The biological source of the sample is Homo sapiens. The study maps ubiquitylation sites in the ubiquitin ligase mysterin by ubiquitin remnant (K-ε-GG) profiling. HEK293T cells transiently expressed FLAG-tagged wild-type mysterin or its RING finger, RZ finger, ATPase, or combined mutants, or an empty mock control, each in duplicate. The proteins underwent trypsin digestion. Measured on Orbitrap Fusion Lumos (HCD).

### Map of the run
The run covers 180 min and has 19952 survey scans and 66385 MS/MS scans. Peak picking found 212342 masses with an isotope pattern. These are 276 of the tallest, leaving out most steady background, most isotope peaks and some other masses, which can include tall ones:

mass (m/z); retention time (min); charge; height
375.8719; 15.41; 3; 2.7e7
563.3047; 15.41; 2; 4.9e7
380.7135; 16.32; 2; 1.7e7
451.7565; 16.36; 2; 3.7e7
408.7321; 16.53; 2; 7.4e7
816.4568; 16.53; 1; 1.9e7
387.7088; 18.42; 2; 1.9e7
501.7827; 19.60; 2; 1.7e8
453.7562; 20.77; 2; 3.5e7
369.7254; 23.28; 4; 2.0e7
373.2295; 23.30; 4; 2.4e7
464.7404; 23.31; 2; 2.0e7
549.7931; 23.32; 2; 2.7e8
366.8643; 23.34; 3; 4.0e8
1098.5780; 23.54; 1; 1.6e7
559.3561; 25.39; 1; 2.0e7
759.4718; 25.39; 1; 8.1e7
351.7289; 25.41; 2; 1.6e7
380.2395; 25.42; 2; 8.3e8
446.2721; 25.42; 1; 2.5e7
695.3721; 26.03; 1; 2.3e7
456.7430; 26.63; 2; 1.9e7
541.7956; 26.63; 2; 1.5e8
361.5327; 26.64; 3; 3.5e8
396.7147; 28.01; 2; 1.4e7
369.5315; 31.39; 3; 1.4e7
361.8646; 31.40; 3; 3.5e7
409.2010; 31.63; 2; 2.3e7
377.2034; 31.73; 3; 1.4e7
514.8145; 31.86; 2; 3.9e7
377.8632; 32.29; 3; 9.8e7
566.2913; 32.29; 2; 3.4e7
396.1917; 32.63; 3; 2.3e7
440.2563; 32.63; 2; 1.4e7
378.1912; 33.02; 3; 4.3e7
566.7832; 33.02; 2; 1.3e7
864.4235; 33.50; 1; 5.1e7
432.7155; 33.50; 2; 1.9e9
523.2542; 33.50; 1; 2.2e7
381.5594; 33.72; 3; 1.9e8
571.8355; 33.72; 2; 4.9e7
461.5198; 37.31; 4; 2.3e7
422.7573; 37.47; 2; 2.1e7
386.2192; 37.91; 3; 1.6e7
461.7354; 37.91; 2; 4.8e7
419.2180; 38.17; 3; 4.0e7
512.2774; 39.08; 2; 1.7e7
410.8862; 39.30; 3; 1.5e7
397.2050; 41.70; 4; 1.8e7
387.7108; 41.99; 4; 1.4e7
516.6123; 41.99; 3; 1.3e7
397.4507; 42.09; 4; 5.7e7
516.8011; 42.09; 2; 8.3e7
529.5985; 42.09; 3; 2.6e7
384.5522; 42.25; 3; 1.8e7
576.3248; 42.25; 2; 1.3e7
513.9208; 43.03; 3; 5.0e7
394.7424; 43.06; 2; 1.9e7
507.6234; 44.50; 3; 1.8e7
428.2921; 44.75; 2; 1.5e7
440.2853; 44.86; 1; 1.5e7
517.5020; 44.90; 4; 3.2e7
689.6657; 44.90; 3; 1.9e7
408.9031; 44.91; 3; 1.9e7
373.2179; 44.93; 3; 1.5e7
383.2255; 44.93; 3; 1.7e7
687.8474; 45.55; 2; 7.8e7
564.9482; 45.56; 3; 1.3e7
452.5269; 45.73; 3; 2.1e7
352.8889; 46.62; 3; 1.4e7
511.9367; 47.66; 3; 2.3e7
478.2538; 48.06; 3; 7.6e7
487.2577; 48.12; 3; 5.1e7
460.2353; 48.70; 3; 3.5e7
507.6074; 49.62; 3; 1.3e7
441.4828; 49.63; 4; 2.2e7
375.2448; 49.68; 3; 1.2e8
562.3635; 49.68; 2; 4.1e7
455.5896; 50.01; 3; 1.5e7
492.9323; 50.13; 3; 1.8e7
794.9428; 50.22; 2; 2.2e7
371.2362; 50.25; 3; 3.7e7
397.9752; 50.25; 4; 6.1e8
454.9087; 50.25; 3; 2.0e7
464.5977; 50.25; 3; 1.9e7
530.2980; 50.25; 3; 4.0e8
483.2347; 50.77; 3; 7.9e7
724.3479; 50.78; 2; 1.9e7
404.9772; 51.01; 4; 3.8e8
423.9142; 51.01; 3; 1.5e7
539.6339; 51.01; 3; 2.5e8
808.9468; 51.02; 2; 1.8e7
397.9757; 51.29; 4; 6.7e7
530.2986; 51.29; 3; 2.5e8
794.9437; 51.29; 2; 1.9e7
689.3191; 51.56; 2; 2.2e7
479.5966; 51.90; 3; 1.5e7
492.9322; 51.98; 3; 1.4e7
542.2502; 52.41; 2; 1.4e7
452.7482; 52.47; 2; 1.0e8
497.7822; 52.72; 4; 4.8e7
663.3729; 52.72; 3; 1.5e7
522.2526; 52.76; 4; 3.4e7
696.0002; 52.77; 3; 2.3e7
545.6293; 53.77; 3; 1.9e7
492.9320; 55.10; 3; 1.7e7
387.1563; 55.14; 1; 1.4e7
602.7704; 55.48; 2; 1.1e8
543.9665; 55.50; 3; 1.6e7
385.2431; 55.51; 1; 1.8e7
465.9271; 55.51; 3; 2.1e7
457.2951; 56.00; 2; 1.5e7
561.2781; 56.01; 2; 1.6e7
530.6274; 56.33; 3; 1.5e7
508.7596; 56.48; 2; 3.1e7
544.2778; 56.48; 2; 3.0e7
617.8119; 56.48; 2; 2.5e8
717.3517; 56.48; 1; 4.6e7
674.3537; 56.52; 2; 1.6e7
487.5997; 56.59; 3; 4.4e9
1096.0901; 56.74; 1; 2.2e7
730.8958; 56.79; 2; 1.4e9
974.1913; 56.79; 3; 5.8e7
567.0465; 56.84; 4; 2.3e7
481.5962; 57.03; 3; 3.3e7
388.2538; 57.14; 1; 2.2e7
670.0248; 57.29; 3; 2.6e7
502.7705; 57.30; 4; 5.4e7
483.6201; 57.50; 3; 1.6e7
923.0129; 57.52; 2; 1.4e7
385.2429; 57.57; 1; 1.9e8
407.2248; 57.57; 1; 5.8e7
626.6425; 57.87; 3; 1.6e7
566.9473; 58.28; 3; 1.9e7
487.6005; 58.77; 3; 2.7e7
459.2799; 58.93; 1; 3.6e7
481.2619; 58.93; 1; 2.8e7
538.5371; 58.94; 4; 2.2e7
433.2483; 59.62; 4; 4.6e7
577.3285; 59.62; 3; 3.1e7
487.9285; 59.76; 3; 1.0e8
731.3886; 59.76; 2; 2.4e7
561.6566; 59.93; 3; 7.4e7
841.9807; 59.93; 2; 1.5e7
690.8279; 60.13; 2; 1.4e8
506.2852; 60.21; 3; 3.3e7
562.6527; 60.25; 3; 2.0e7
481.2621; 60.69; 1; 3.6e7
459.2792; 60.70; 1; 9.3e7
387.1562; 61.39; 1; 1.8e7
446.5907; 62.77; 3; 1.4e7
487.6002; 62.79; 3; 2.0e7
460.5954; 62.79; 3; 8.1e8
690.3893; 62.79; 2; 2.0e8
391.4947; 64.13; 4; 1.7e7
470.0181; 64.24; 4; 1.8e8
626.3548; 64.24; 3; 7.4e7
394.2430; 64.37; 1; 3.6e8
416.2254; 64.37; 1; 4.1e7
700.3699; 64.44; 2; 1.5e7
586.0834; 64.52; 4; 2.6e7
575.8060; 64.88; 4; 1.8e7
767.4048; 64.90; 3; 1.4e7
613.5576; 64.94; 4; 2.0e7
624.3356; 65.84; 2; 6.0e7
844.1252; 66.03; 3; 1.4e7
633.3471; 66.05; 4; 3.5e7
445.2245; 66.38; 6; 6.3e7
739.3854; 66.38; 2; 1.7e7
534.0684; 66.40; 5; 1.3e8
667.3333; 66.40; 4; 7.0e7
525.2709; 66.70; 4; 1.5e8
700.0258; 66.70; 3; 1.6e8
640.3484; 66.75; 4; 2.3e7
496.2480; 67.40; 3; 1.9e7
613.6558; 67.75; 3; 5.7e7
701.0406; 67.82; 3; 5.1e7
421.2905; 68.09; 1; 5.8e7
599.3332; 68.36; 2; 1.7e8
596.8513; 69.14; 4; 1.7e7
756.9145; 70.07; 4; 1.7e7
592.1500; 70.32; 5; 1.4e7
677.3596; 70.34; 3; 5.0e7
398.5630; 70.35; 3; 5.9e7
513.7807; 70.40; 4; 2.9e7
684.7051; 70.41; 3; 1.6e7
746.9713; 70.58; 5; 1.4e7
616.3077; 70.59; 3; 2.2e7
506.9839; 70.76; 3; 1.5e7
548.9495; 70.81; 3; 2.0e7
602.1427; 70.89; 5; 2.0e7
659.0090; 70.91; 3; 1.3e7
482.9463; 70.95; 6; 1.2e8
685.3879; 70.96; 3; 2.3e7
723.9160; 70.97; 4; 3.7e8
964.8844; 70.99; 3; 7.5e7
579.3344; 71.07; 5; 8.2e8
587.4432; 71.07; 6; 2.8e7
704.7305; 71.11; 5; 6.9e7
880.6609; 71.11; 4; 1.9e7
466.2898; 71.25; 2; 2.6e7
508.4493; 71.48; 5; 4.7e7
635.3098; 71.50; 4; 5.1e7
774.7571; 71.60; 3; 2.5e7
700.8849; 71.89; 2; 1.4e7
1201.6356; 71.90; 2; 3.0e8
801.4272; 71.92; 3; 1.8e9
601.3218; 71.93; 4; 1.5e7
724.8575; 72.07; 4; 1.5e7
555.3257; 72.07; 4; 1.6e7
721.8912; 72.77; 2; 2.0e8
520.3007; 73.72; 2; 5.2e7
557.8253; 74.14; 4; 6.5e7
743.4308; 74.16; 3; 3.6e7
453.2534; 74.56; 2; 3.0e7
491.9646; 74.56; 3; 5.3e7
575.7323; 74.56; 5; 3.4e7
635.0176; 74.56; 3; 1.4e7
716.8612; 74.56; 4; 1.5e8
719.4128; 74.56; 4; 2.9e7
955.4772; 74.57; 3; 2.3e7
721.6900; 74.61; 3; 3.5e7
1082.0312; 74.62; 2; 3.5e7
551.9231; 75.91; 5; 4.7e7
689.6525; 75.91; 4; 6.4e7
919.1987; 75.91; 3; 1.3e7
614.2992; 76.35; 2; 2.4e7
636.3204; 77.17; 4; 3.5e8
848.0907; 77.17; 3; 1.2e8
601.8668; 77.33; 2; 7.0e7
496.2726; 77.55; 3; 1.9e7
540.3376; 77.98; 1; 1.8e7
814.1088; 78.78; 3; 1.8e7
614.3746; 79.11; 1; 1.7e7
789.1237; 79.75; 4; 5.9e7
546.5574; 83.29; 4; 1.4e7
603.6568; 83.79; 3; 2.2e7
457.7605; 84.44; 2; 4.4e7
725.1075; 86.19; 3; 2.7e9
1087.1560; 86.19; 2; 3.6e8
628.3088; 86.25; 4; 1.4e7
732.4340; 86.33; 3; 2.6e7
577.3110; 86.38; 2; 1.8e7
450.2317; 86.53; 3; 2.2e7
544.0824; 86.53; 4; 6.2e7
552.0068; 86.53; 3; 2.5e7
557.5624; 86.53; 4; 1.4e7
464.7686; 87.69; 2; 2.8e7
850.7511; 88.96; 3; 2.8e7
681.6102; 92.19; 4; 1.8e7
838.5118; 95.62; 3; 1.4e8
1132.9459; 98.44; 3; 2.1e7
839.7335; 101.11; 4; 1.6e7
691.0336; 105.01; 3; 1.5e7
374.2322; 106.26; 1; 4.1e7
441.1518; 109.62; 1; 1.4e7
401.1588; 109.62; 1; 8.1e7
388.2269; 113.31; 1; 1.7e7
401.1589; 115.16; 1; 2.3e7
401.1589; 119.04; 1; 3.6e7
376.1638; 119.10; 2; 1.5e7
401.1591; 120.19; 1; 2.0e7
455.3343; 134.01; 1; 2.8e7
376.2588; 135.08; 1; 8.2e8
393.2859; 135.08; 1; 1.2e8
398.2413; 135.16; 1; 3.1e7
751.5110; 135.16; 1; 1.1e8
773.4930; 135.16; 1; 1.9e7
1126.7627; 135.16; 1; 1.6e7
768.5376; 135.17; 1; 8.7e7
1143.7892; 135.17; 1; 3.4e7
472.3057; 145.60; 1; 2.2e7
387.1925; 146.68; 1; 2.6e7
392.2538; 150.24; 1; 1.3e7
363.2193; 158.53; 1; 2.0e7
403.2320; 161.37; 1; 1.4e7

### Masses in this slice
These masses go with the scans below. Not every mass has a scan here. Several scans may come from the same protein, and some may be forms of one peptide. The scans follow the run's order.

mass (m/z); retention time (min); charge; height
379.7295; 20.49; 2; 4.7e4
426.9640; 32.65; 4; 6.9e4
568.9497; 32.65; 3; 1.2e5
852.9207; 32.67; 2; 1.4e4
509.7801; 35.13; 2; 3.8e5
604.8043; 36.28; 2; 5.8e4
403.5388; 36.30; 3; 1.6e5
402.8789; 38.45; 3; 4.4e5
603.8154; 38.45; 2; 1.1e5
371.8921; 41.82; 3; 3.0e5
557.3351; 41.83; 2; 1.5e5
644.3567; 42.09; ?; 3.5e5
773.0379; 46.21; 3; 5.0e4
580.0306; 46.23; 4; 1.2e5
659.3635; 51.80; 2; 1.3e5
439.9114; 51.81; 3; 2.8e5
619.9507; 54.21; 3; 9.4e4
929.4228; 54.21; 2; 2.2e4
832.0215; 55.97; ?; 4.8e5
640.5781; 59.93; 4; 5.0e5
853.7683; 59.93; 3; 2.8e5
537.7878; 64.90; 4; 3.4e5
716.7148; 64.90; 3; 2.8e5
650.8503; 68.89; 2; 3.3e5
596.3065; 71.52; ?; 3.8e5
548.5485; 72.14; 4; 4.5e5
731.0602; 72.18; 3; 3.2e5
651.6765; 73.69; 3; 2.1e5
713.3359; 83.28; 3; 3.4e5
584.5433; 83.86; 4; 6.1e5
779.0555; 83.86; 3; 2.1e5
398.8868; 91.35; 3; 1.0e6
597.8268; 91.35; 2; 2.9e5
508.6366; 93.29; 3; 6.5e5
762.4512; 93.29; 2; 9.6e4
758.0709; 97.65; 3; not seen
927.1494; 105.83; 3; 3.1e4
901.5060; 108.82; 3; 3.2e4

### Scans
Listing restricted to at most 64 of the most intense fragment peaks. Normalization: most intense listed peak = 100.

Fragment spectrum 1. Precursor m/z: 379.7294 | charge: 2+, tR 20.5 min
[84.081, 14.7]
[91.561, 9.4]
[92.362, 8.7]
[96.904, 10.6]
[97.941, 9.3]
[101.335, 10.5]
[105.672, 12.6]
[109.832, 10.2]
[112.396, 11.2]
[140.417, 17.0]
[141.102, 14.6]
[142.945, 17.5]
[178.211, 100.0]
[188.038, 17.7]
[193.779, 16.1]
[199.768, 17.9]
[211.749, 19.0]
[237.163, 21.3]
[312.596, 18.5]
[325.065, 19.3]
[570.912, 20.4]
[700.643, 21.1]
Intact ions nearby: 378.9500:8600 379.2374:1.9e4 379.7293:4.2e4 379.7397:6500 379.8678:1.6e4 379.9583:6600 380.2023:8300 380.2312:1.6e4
Proposed sequence: no reliable match

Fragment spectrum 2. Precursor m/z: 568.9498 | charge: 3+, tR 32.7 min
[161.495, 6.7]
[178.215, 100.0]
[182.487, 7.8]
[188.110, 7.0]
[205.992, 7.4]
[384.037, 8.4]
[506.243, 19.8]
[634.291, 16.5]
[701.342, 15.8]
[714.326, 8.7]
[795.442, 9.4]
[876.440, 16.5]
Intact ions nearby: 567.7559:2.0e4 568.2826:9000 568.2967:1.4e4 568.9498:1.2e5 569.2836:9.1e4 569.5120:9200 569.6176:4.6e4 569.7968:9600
Proposed sequence: KQEESVQK(gg)QEAMR
Confidence in the match: 90%
What each peak is:
mz,ion
506.243,y_4+
634.291,y_5+
876.440,y_6+
701.342,b_6+

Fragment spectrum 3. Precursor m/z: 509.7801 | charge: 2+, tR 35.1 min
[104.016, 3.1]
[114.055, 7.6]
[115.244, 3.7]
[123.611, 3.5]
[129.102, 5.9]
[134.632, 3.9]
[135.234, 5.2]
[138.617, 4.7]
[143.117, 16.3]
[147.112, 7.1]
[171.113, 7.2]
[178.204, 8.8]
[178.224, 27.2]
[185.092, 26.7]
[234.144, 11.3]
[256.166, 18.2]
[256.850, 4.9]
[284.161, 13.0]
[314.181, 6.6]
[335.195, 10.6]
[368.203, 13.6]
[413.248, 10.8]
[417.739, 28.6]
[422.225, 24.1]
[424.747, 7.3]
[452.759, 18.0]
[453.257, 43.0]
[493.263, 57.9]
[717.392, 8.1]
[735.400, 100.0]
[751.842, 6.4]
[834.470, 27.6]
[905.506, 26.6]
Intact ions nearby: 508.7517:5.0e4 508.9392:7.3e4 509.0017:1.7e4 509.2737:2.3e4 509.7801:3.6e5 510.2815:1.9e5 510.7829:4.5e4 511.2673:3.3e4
Proposed sequence: (ac)-AAVK(gg)ASTSK
Confidence in the match: 99%
What each peak is:
mz,ion
147.112,y_1+
234.144,y_2+
335.195,y_3+
422.225,y_4+
493.263,y_5+
735.400,y_6+
368.203,y_6++
834.470,y_7+
417.739,y_7++
905.506,y_8+
453.257,y_8++
114.055,b_1+
185.092,b_2+
284.161,b_3+
129.102,y_1-H2O+
717.392,y_6-H2O+
256.166,a_3+
143.117,internal-AV-CO
171.113,internal-AV
314.181,internal-K(gg)A
413.248,internal-AVK(gg)

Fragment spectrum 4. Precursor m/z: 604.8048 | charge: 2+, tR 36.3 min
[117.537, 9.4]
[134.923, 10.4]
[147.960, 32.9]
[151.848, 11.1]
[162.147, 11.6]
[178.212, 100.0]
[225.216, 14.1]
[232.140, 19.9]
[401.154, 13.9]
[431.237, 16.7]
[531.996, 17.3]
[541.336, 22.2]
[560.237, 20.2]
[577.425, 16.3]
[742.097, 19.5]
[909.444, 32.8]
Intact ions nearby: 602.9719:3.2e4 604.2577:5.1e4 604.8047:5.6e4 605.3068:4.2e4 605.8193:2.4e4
Proposed sequence: GK(gg)DSLYAQGR
Confidence in the match: 90%
What each peak is:
mz,ion
232.140,y_2+
431.237,y_4+
909.444,y_8+

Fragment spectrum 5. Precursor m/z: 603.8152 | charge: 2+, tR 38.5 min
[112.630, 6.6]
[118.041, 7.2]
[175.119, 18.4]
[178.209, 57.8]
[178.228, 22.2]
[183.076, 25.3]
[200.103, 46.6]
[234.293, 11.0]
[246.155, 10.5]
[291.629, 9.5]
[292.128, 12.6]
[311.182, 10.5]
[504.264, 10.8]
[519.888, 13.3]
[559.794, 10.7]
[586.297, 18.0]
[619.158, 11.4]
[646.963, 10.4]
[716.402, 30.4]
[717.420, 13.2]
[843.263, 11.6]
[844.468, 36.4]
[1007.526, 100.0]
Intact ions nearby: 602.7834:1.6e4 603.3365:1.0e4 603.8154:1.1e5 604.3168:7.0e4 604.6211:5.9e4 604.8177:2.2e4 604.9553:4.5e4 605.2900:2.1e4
Proposed sequence: AQYQDK(gg)LAR
Confidence in the match: 99%
What each peak is:
mz,ion
175.119,y_1+
246.155,y_2+
716.402,y_5+
844.468,y_6+
1007.526,y_7+
504.264,y_7++
200.103,b_2+
183.076,b_2-NH3+
292.128,internal-QY

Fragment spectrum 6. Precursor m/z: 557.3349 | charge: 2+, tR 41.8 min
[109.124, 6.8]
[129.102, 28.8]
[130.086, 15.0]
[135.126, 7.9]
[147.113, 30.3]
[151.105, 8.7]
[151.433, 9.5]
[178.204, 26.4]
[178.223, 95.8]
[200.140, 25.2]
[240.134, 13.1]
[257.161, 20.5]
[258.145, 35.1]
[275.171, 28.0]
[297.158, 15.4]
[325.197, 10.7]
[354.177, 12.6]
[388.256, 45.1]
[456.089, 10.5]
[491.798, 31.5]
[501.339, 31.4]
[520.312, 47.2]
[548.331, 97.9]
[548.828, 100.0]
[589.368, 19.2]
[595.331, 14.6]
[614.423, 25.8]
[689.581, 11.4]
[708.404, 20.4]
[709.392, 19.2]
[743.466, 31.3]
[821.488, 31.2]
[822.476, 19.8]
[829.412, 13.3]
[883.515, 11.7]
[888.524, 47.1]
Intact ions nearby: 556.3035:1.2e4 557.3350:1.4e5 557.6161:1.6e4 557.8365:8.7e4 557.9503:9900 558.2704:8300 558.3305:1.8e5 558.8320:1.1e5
Proposed sequence: QK(gg)ELLLQK
Confidence in the match: 99%
What each peak is:
mz,ion
147.113,y_1+
275.171,y_2+
388.256,y_3+
501.339,y_4+
614.423,y_5+
743.466,y_6+
129.102,y_1-H2O+
130.086,y_1-NH3+
257.161,y_2-H2O+
258.145,y_2-NH3+
354.177,b_2-NH3+
708.404,b_5-H2O+
709.392,b_5-NH3+
821.488,b_6-H2O+
822.476,b_6-NH3+
548.331,p-H2O++
548.828,p-H2O++ 13C

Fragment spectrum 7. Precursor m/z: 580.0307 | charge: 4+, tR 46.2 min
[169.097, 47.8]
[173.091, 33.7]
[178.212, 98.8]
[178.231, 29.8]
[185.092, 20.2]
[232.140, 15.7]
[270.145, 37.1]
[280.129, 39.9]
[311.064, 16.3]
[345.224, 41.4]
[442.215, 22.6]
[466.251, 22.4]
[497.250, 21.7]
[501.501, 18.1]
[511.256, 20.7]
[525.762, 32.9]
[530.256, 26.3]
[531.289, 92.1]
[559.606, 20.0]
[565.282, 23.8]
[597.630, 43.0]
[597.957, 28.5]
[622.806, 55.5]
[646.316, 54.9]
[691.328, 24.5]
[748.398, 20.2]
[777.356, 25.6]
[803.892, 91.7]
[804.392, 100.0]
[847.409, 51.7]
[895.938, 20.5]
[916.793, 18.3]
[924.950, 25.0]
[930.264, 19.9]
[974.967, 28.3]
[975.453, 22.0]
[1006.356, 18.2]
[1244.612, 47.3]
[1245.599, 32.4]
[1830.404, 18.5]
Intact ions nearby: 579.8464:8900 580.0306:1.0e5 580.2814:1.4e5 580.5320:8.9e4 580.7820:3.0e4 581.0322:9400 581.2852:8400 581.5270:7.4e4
Proposed sequence: EAPATGPSPQHPQK(gg)MDGELGR
Confidence in the match: 99%
What each peak is:
mz,ion
232.140,y_2+
345.224,y_3+
531.289,y_5+
646.316,y_6+
777.356,y_7+
1244.612,y_10+
622.806,y_10++
691.328,y_11++
803.892,y_13++
847.409,y_14++
565.282,y_14+++
895.938,y_15++
597.630,y_15+++
974.967,y_17++
280.129,b_3-H2O+
173.091,a_2+
270.145,a_3+
169.097,internal-AP
185.092,internal-PS
804.392,y_13++ 13C

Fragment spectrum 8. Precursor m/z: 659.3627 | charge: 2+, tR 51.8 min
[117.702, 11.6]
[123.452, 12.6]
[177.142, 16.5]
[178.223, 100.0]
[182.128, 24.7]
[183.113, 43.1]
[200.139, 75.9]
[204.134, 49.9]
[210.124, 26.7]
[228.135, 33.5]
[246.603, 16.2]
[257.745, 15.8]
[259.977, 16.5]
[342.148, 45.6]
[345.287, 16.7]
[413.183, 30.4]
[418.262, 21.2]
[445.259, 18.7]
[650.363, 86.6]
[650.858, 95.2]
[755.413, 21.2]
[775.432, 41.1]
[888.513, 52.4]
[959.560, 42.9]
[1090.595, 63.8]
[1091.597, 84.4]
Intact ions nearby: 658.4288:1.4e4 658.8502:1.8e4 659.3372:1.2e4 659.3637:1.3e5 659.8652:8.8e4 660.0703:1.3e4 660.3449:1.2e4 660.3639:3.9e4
Proposed sequence: QVMALK(gg)DTIGK
Confidence in the match: 99%
What each peak is:
mz,ion
204.134,y_2+
418.262,y_4+
775.432,y_6+
888.513,y_7+
959.560,y_8+
1090.595,y_9+
228.135,b_2+
210.124,b_2-H2O+
342.148,b_3-NH3+
413.183,b_4-NH3+
200.139,a_2+
650.363,p-H2O++
650.858,p-NH3++
1091.597,y_9+ 13C

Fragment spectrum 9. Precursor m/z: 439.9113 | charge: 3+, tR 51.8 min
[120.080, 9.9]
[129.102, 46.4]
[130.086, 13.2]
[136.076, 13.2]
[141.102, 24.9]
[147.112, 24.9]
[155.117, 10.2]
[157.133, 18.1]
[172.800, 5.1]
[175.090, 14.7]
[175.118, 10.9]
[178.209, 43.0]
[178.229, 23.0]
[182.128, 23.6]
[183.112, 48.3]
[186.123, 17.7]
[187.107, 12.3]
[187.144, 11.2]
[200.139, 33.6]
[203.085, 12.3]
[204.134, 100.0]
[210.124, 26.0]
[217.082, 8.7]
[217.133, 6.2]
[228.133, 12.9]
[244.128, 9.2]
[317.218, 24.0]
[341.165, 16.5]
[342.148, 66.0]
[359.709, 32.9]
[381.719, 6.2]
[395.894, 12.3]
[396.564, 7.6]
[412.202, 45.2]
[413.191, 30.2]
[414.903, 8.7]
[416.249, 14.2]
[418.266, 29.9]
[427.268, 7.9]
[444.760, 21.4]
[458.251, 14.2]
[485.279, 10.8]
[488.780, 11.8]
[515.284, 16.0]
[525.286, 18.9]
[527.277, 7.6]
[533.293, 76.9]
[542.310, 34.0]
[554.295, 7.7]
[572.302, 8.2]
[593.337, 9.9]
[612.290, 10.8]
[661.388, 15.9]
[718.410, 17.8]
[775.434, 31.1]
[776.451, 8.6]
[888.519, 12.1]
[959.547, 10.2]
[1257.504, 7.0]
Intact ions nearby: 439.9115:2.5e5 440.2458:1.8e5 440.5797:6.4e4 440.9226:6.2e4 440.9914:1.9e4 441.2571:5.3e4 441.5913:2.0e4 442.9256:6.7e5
Same neutral mass as scan 8, in a different charge state and at about the same time. Recurring here: scan 8's b_2+, y_2+, y_4+, y_6+, y_7+ and y_8+.
Proposed sequence: QVMALK(gg)DTIGK
Confidence in the match: 99%
What each peak is:
mz,ion
147.112,y_1+
204.134,y_2+
317.218,y_3+
418.266,y_4+
533.293,y_5+
775.434,y_6+
888.519,y_7+
444.760,y_7++
959.547,y_8+
228.133,b_2+
129.102,y_1-H2O+
130.086,y_1-NH3+
186.123,y_2-H2O+
187.107,y_2-NH3+
515.284,y_5-H2O+
210.124,b_2-H2O+
341.165,b_3-H2O+
342.148,b_3-NH3+
412.202,b_4-H2O+
413.191,b_4-NH3+
525.286,b_5-H2O+
200.139,a_2+
175.090,internal-MA-CO
203.085,internal-MA
217.082,internal-DT
427.268,internal-ALK(gg)
572.302,internal-LK(gg)DT

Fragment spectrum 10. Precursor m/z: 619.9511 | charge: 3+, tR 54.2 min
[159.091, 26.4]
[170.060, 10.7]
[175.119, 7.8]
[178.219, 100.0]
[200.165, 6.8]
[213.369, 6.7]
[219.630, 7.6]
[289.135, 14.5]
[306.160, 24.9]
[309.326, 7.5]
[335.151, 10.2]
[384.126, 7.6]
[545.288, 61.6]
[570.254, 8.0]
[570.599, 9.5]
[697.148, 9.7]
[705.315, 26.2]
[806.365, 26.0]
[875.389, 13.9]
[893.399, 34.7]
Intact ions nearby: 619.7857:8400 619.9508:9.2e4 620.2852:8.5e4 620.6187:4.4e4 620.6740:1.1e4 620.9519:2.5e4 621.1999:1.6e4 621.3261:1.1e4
Proposed sequence: WFTSSNK(gg)STC(cam)PLC(cam)R
Confidence in the match: 90%
What each peak is:
mz,ion
175.119,y_1+
335.151,y_2+
545.288,y_4+
705.315,y_5+
806.365,y_6+
893.399,y_7+
875.389,y_7-H2O+
306.160,a_2+
159.091,imm(W)

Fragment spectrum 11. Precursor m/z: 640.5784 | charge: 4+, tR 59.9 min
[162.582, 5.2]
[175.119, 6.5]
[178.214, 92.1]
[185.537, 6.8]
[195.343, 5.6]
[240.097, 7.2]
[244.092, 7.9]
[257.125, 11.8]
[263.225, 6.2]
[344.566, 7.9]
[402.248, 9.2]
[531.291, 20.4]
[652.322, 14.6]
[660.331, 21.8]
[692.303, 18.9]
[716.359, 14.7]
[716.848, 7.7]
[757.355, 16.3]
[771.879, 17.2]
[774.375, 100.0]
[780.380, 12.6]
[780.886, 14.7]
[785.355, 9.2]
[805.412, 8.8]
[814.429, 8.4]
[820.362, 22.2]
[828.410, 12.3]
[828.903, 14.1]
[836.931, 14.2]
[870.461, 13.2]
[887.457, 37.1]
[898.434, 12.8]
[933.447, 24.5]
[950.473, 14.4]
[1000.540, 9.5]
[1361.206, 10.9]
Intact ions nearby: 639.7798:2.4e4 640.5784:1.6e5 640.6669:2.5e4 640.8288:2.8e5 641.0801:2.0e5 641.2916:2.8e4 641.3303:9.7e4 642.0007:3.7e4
Proposed sequence: QRYEDQLK(gg)QQQLLNEENLR
Confidence in the match: 99%
What each peak is:
mz,ion
175.119,y_1+
402.248,y_3+
531.291,y_4+
660.331,y_5+
774.375,y_6+
887.457,y_7+
1000.540,y_8+
870.461,y_13++
692.303,b_5+
820.362,b_6+
933.447,b_7+
652.322,b_9++
716.359,b_10++
780.380,b_11++
836.931,b_12++
950.473,b_14++
757.355,y_6-NH3+
805.412,y_12-NH3++
771.879,b_11-NH3++
828.410,b_12-NH3++
244.092,internal-DQ
257.125,internal-QQ
780.886,b_11++ 13C

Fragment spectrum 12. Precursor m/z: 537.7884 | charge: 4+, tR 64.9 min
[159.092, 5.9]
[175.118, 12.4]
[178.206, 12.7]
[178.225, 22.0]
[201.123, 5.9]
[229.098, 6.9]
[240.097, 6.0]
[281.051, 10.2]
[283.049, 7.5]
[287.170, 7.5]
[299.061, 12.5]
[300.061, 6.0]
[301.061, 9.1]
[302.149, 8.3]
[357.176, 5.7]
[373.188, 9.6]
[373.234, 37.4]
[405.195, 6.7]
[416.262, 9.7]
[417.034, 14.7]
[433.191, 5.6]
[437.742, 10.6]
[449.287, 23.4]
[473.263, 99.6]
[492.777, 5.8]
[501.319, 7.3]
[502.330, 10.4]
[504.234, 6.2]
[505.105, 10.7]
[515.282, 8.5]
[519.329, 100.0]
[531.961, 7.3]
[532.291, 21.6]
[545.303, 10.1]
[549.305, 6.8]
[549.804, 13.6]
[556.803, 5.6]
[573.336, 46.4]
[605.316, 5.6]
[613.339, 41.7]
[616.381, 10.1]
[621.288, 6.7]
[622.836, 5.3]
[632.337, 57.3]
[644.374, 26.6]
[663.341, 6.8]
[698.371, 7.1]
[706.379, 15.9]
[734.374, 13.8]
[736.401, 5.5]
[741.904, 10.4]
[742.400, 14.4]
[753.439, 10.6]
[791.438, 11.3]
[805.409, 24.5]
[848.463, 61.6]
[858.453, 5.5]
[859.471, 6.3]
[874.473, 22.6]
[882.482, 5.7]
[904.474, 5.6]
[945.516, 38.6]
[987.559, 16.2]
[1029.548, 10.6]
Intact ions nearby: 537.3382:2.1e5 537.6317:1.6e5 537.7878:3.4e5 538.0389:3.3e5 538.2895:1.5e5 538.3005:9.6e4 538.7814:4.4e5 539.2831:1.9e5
Proposed sequence: LKEYEAAVEQLK(gg)SEQIR
Confidence in the match: 99%
What each peak is:
mz,ion
175.118,y_1+
416.262,y_3+
545.303,y_4+
632.337,y_5+
874.473,y_6+
437.742,y_6++
987.559,y_7+
622.836,y_9++
663.341,b_5+
734.374,b_6+
805.409,b_7+
904.474,b_8+
549.305,y_8-H2O++
549.804,y_8-NH3++
706.379,a_6+
357.176,internal-VEQ

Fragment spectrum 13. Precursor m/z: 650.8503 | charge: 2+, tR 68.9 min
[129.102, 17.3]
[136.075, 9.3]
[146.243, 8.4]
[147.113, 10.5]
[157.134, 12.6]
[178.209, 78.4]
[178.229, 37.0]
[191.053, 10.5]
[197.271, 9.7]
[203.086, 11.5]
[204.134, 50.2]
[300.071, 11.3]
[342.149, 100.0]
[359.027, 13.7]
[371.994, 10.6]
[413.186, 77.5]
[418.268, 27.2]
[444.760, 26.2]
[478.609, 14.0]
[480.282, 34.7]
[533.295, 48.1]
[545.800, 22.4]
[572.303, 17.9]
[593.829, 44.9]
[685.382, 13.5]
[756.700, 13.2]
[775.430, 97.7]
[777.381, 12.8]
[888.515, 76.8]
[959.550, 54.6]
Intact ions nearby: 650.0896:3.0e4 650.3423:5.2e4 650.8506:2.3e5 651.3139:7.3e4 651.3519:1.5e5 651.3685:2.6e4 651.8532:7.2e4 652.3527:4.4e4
Compared with scan 8, the neutral mass is about 17.02 Da lighter. The peaks in common include scan 8's y_2+, y_4+, y_6+, y_7+ and y_8+.
Proposed sequence: (pyro)-QVMALK(gg)DTIGK
Confidence in the match: 99%
What each peak is:
mz,ion
147.113,y_1+
204.134,y_2+
418.268,y_4+
533.295,y_5+
775.430,y_6+
888.515,y_7+
444.760,y_7++
959.550,y_8+
480.282,y_8++
545.800,y_9++
342.149,b_3+
413.186,b_4+
129.102,y_1-H2O+
203.086,internal-MA
572.303,internal-LK(gg)DT

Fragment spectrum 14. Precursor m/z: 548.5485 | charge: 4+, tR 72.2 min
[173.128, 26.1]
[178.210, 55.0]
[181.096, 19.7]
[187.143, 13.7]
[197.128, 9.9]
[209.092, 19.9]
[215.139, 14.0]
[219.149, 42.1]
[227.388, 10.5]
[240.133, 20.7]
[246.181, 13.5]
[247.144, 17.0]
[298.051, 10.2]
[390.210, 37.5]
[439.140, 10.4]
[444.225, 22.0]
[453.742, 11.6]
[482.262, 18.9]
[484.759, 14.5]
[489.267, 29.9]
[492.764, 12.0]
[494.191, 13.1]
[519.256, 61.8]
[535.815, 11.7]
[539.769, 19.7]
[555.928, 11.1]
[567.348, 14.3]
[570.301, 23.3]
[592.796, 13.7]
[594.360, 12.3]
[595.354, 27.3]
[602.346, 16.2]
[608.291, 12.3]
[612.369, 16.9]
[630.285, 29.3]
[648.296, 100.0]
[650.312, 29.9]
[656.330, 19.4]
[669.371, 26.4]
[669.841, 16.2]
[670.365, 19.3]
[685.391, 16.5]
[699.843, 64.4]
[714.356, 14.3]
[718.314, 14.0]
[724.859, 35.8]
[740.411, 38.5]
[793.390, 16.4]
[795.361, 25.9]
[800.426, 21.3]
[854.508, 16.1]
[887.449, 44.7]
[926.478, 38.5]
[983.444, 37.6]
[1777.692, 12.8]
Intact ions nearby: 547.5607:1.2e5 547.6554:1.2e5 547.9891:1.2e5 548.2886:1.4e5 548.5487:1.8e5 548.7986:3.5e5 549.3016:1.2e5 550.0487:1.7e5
Proposed sequence: QKELLLQK(gg)LSTFEETNR
Confidence in the match: 90%
What each peak is:
mz,ion
390.210,y_3+
519.256,y_4+
648.296,y_5+
795.361,y_6+
983.444,y_8+
669.841,y_10++
612.369,b_5+
630.285,y_5-H2O+
539.769,y_9-H2O++
724.859,y_11-H2O++
240.133,b_2-NH3+
482.262,b_4-NH3+
594.360,b_5-H2O+
595.354,b_5-NH3+

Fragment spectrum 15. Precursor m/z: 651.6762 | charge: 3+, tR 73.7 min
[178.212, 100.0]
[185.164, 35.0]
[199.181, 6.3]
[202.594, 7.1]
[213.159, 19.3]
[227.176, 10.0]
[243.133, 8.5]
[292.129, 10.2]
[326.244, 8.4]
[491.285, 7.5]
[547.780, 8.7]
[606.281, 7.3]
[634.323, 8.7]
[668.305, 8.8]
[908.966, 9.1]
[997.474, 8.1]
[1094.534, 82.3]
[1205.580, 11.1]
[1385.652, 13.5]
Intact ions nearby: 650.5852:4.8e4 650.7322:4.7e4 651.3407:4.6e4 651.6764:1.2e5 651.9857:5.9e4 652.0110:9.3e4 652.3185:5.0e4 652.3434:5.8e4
Proposed sequence: IVILEYQPSK(gg)NMFEK
Confidence in the match: 90%
What each peak is:
mz,ion
668.305,y_5+
997.474,y_7+
1094.534,y_8+
1385.652,y_10+
213.159,b_2+
326.244,b_3+
185.164,a_2+
199.181,internal-IL-CO
227.176,internal-IL
243.133,internal-LE
292.129,internal-YQ

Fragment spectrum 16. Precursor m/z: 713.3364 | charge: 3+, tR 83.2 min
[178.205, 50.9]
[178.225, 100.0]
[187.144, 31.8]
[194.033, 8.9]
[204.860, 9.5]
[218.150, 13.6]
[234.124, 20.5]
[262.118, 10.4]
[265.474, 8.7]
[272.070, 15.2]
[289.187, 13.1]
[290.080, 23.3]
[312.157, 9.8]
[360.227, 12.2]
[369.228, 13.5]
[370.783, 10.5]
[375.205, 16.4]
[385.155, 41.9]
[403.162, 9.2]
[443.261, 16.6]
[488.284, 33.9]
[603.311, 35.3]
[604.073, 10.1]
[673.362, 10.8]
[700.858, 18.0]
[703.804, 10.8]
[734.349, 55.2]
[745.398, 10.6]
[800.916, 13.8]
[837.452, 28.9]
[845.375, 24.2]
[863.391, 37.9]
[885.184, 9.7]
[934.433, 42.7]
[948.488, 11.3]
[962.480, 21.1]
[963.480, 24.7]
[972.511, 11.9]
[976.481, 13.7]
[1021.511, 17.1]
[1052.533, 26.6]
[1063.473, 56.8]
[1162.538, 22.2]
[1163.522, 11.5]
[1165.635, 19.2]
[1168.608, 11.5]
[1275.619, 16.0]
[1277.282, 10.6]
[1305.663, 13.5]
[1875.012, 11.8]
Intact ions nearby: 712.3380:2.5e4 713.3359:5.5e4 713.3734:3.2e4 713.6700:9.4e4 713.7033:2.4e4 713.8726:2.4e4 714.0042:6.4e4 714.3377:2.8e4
Proposed sequence: EC(cam)LMSK(gg)LVEAEMDGAAAAK
Confidence in the match: 99%
What each peak is:
mz,ion
218.150,y_2+
289.187,y_3+
360.227,y_4+
488.284,y_6+
603.311,y_7+
734.349,y_8+
934.433,y_10+
1063.473,y_11+
1162.538,y_12+
290.080,b_2+
403.162,b_3+
863.391,b_6+
1275.619,b_10+
272.070,b_2-H2O+
385.155,b_3-H2O+
845.375,b_6-H2O+
443.261,internal-SK(gg)L

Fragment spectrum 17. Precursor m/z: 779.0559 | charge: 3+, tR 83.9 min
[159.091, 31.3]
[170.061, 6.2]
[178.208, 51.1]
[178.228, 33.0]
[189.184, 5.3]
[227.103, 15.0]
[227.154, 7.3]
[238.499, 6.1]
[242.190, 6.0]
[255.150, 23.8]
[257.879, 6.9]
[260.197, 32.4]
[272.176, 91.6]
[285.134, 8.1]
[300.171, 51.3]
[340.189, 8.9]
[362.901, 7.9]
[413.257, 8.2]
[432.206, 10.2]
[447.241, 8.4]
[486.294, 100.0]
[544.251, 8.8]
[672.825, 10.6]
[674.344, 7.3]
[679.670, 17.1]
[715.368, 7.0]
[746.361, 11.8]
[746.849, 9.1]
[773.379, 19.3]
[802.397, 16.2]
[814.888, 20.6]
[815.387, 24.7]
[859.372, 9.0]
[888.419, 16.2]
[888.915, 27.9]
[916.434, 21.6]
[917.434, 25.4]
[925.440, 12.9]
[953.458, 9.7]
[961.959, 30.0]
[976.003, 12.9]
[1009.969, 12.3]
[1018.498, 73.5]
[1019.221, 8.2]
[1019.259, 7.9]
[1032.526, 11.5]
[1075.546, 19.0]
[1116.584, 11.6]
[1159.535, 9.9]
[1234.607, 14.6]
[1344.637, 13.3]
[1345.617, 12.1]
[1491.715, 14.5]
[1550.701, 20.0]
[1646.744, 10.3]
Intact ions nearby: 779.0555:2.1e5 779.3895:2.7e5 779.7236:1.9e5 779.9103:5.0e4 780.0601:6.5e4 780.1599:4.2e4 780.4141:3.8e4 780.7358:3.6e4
Proposed sequence: WLLFFHFGKNENSNDPELK
Confidence in the match: 99%
What each peak is:
mz,ion
260.197,y_2+
486.294,y_4+
715.368,y_6+
802.397,y_7+
916.434,y_8+
1159.535,y_10+
1344.637,y_12+
672.825,y_12++
1491.715,y_13+
746.361,y_13++
814.888,y_14++
888.419,y_15++
961.959,y_16++
1018.498,y_17++
300.171,b_2+
413.257,b_3+
925.440,b_15++
272.176,a_2+
773.379,p-NH3+++
227.103,internal-PE
285.134,internal-FH
340.189,internal-PEL
432.206,internal-FFH
159.091,imm(W)
815.387,y_14++ 13C
888.915,y_15++ 13C

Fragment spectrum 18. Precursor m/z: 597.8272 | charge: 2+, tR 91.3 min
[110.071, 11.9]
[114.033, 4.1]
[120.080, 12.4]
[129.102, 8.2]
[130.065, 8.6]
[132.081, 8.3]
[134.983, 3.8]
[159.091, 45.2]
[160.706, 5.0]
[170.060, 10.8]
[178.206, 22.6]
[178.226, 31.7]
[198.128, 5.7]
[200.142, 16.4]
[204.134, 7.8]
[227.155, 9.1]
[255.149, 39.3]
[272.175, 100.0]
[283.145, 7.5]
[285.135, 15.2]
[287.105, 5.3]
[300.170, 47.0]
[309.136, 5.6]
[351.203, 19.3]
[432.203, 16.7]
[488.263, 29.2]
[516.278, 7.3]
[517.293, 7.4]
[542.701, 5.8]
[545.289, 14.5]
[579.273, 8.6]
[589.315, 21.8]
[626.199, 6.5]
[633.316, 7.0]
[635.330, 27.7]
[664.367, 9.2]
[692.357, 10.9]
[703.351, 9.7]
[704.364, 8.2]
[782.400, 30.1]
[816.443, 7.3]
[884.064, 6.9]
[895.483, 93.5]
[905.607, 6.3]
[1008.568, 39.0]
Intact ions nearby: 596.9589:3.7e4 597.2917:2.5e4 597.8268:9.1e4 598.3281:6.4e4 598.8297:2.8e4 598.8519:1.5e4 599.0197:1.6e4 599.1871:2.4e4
Relative to scan 17, the neutral mass is about 1140.51 Da lighter. Shared peaks include that scan's b_2+. Shifted by that mass: that scan's y_12+ to 204.134 (y_2+ here), y_13+ to 351.203 (y_3+ here).
Proposed sequence: WLLFFHFGK
Confidence in the match: 99%
What each peak is:
mz,ion
204.134,y_2+
351.203,y_3+
488.263,y_4+
635.330,y_5+
782.400,y_6+
895.483,y_7+
1008.568,y_8+
300.170,b_2+
129.102,y_1-H2O+
272.175,a_2+
589.315,p-NH3++
285.135,internal-FH
432.203,internal-FFH
545.289,internal-LFFH
579.273,internal-FFHF
110.071,imm(H)
120.080,imm(F)
159.091,imm(W)

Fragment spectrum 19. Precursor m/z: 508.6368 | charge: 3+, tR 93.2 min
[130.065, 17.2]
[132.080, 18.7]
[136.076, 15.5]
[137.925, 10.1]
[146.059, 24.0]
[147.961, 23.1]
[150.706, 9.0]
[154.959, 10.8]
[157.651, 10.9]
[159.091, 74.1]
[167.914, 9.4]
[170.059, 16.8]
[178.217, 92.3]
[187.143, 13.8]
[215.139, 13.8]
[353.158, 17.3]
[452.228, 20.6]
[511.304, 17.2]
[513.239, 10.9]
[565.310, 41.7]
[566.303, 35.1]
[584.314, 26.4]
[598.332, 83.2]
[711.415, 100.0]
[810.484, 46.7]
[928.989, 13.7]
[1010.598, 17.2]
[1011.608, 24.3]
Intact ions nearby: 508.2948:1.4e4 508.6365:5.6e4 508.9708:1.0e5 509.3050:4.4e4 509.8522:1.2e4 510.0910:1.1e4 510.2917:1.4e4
Proposed sequence: WTLLSLVLSQHVK
Confidence in the match: 90%
What each peak is:
mz,ion
511.304,y_4+
598.332,y_5+
711.415,y_6+
810.484,y_7+
1010.598,y_9+
187.143,internal-TL-CO
215.139,internal-TL
353.158,internal-SQH
452.228,internal-SQHV
159.091,imm(W)

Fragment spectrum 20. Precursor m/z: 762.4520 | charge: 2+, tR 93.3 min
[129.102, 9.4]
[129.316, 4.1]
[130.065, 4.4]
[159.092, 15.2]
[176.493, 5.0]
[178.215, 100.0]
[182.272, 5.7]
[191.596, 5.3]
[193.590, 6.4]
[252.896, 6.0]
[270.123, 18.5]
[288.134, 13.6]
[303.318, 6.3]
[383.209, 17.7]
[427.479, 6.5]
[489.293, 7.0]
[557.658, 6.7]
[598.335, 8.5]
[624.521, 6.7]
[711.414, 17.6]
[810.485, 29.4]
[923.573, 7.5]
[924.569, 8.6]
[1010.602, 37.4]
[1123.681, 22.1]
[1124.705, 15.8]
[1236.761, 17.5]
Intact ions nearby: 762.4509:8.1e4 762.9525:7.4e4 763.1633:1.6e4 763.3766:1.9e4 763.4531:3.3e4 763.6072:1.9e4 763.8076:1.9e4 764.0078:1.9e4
The same neutral mass as scan 19, at another charge and at about the same time. The peaks in common include scan 19's y_5+, y_6+, y_7+ and y_9+.
Proposed sequence: WTLLSLVLSQHVK
Confidence in the match: 99%
What each peak is:
mz,ion
598.335,y_5+
711.414,y_6+
810.485,y_7+
923.573,y_8+
1010.602,y_9+
1123.681,y_10+
1236.761,y_11+
288.134,b_2+
129.102,y_1-H2O+
270.123,b_2-H2O+
383.209,b_3-H2O+
159.092,imm(W)
924.569,y_8+ 13C

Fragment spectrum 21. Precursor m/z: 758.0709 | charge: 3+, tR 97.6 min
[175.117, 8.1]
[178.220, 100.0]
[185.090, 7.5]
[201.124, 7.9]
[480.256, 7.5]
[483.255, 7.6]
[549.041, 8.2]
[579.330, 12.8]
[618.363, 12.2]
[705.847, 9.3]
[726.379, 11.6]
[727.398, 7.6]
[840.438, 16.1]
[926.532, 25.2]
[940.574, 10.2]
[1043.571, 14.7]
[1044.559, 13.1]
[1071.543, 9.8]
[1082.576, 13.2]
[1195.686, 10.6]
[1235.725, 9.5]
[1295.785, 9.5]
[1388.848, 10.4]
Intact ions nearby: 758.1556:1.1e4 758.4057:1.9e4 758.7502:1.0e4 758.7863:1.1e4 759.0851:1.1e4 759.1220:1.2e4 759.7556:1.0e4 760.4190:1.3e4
Proposed sequence: LTEQLDTYILK(gg)NFVAFSR
Confidence in the match: 90%
What each peak is:
mz,ion
175.117,y_1+
480.256,y_4+
579.330,y_5+
726.379,y_6+
840.438,y_7+
1082.576,y_8+
727.398,y_11-H2O++
1071.543,y_17-NH3++

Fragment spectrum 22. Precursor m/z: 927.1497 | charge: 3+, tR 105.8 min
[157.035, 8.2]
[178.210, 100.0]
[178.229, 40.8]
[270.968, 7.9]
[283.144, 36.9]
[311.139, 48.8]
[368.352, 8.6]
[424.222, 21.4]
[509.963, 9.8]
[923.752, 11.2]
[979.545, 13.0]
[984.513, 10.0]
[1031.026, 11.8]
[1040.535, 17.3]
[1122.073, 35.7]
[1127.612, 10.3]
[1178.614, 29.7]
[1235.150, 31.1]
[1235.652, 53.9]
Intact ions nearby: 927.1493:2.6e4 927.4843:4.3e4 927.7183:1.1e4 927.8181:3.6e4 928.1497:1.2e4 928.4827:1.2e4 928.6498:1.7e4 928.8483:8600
Proposed sequence: TAHNLENVLIHFWERLSEIC(cam)VAK
Confidence in the match: 60%
Also possible: something else - 40%
What each peak is:
mz,ion
1122.073,y_18++
1178.614,y_19++
1235.652,y_20++
1031.026,b_17++

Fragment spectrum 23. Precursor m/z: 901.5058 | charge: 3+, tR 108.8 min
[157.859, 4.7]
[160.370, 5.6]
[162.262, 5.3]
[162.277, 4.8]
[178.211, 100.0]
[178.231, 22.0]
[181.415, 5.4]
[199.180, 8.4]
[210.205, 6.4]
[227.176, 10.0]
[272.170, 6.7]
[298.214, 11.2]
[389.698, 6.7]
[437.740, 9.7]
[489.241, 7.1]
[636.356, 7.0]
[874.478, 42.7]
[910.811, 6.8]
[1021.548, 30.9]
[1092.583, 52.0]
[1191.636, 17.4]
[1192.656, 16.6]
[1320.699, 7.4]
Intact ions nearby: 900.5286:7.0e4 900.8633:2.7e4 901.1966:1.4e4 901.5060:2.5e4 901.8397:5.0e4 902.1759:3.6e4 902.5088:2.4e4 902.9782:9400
Proposed sequence: ILALEK(gg)LGAVFNQVAFPLQYTPR
Confidence in the match: 90%
What each peak is:
mz,ion
272.170,y_2+
874.478,y_7+
437.740,y_7++
1021.548,y_8+
1092.583,y_9+
1191.636,y_10+
227.176,b_2+
298.214,b_3+
199.180,a_2+

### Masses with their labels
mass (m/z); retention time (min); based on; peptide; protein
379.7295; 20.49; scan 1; unlabelled; -
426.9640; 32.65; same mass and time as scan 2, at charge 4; KQEESVQK(gg)QEAMR; ATAD3A (or a close relative)
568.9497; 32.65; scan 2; KQEESVQK(gg)QEAMR; ATAD3A (or a close relative)
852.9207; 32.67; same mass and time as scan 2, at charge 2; KQEESVQK(gg)QEAMR; ATAD3A (or a close relative)
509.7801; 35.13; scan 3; (ac)-AAVK(gg)ASTSK; GEMIN8
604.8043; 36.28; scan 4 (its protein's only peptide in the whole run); GK(gg)DSLYAQGR; RPL36AL (rests on one peptide)
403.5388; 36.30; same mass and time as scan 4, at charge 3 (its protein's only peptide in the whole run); GK(gg)DSLYAQGR; RPL36AL (rests on one peptide)
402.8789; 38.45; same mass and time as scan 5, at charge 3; AQYQDK(gg)LAR; ATAD3A (or a close relative)
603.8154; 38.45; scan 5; AQYQDK(gg)LAR; ATAD3A (or a close relative)
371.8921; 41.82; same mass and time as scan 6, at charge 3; QK(gg)ELLLQK; ODF2
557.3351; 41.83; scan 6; QK(gg)ELLLQK; ODF2
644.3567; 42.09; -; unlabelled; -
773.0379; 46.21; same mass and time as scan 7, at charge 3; EAPATGPSPQHPQK(gg)MDGELGR; SHARPIN
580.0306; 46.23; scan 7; EAPATGPSPQHPQK(gg)MDGELGR; SHARPIN
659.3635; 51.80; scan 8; QVMALK(gg)DTIGK; ODF2
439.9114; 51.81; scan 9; QVMALK(gg)DTIGK; ODF2
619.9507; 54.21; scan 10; WFTSSNK(gg)STC(cam)PLC(cam)R; LTN1
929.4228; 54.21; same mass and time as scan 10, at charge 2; WFTSSNK(gg)STC(cam)PLC(cam)R; LTN1
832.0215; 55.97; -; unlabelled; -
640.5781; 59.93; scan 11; QRYEDQLK(gg)QQQLLNEENLR; ATAD3A (or a close relative)
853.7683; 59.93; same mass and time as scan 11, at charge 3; QRYEDQLK(gg)QQQLLNEENLR; ATAD3A (or a close relative)
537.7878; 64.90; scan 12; LKEYEAAVEQLK(gg)SEQIR; ATAD3A (or a close relative)
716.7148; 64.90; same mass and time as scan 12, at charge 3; LKEYEAAVEQLK(gg)SEQIR; ATAD3A (or a close relative)
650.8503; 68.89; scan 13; (pyro)-QVMALK(gg)DTIGK; ODF2
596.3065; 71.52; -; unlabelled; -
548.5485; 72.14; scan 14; QKELLLQK(gg)LSTFEETNR; ODF2
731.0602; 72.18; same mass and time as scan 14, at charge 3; QKELLLQK(gg)LSTFEETNR; ODF2
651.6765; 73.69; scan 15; IVILEYQPSK(gg)NMFEK; SF3B3
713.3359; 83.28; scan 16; EC(cam)LMSK(gg)LVEAEMDGAAAAK; ODF2
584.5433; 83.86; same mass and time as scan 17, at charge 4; WLLFFHFGKNENSNDPELK; DNAJC10
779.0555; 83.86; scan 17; WLLFFHFGKNENSNDPELK; DNAJC10
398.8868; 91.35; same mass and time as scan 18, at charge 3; WLLFFHFGK; DNAJC10
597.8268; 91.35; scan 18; WLLFFHFGK; DNAJC10
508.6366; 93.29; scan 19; WTLLSLVLSQHVK; LTN1
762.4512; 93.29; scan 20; WTLLSLVLSQHVK; LTN1
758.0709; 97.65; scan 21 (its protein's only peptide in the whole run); LTEQLDTYILK(gg)NFVAFSR; KLHL22 (rests on one peptide)
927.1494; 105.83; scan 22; TAHNLENVLIHFWERLSEIC(cam)VAK (uncertain); LTN1, if the peptide is right
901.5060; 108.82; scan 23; ILALEK(gg)LGAVFNQVAFPLQYTPR; SF3B3

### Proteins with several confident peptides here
- Scans 2, 5, 11 and 12: 4 peptides of ATPase family AAA domain-containing protein 3A (ATAD3A, Q9NVI7). These scans cover residues 93-109 and 130-170 of its 586 residues. Each could also come from a close relative.
- Scans 6, 8, 9, 13, 14 and 16: 4 peptides of Outer dense fiber protein 2 (ODF2, Q5BJF6). These scans cover residues 205-234 and 252-268 of its 829 residues.
- Scans 10, 19 and 20: 2 peptides of E3 ubiquitin-protein ligase listerin (LTN1, O94822). These scans cover residues 771-783 and 1749-1762 of its 1766 residues. Scan 22 may belong here too.
- Scans 15 and 23: 2 peptides of Splicing factor 3B subunit 3 (SF3B3, Q15393). These scans cover residues 87-101 and 764-786 of its 1217 residues.
- Scans 17 and 18: 2 peptides of DnaJ homolog subfamily C member 10 (DNAJC10, Q8IXB1). These scans cover residues 367-385 of its 793 residues.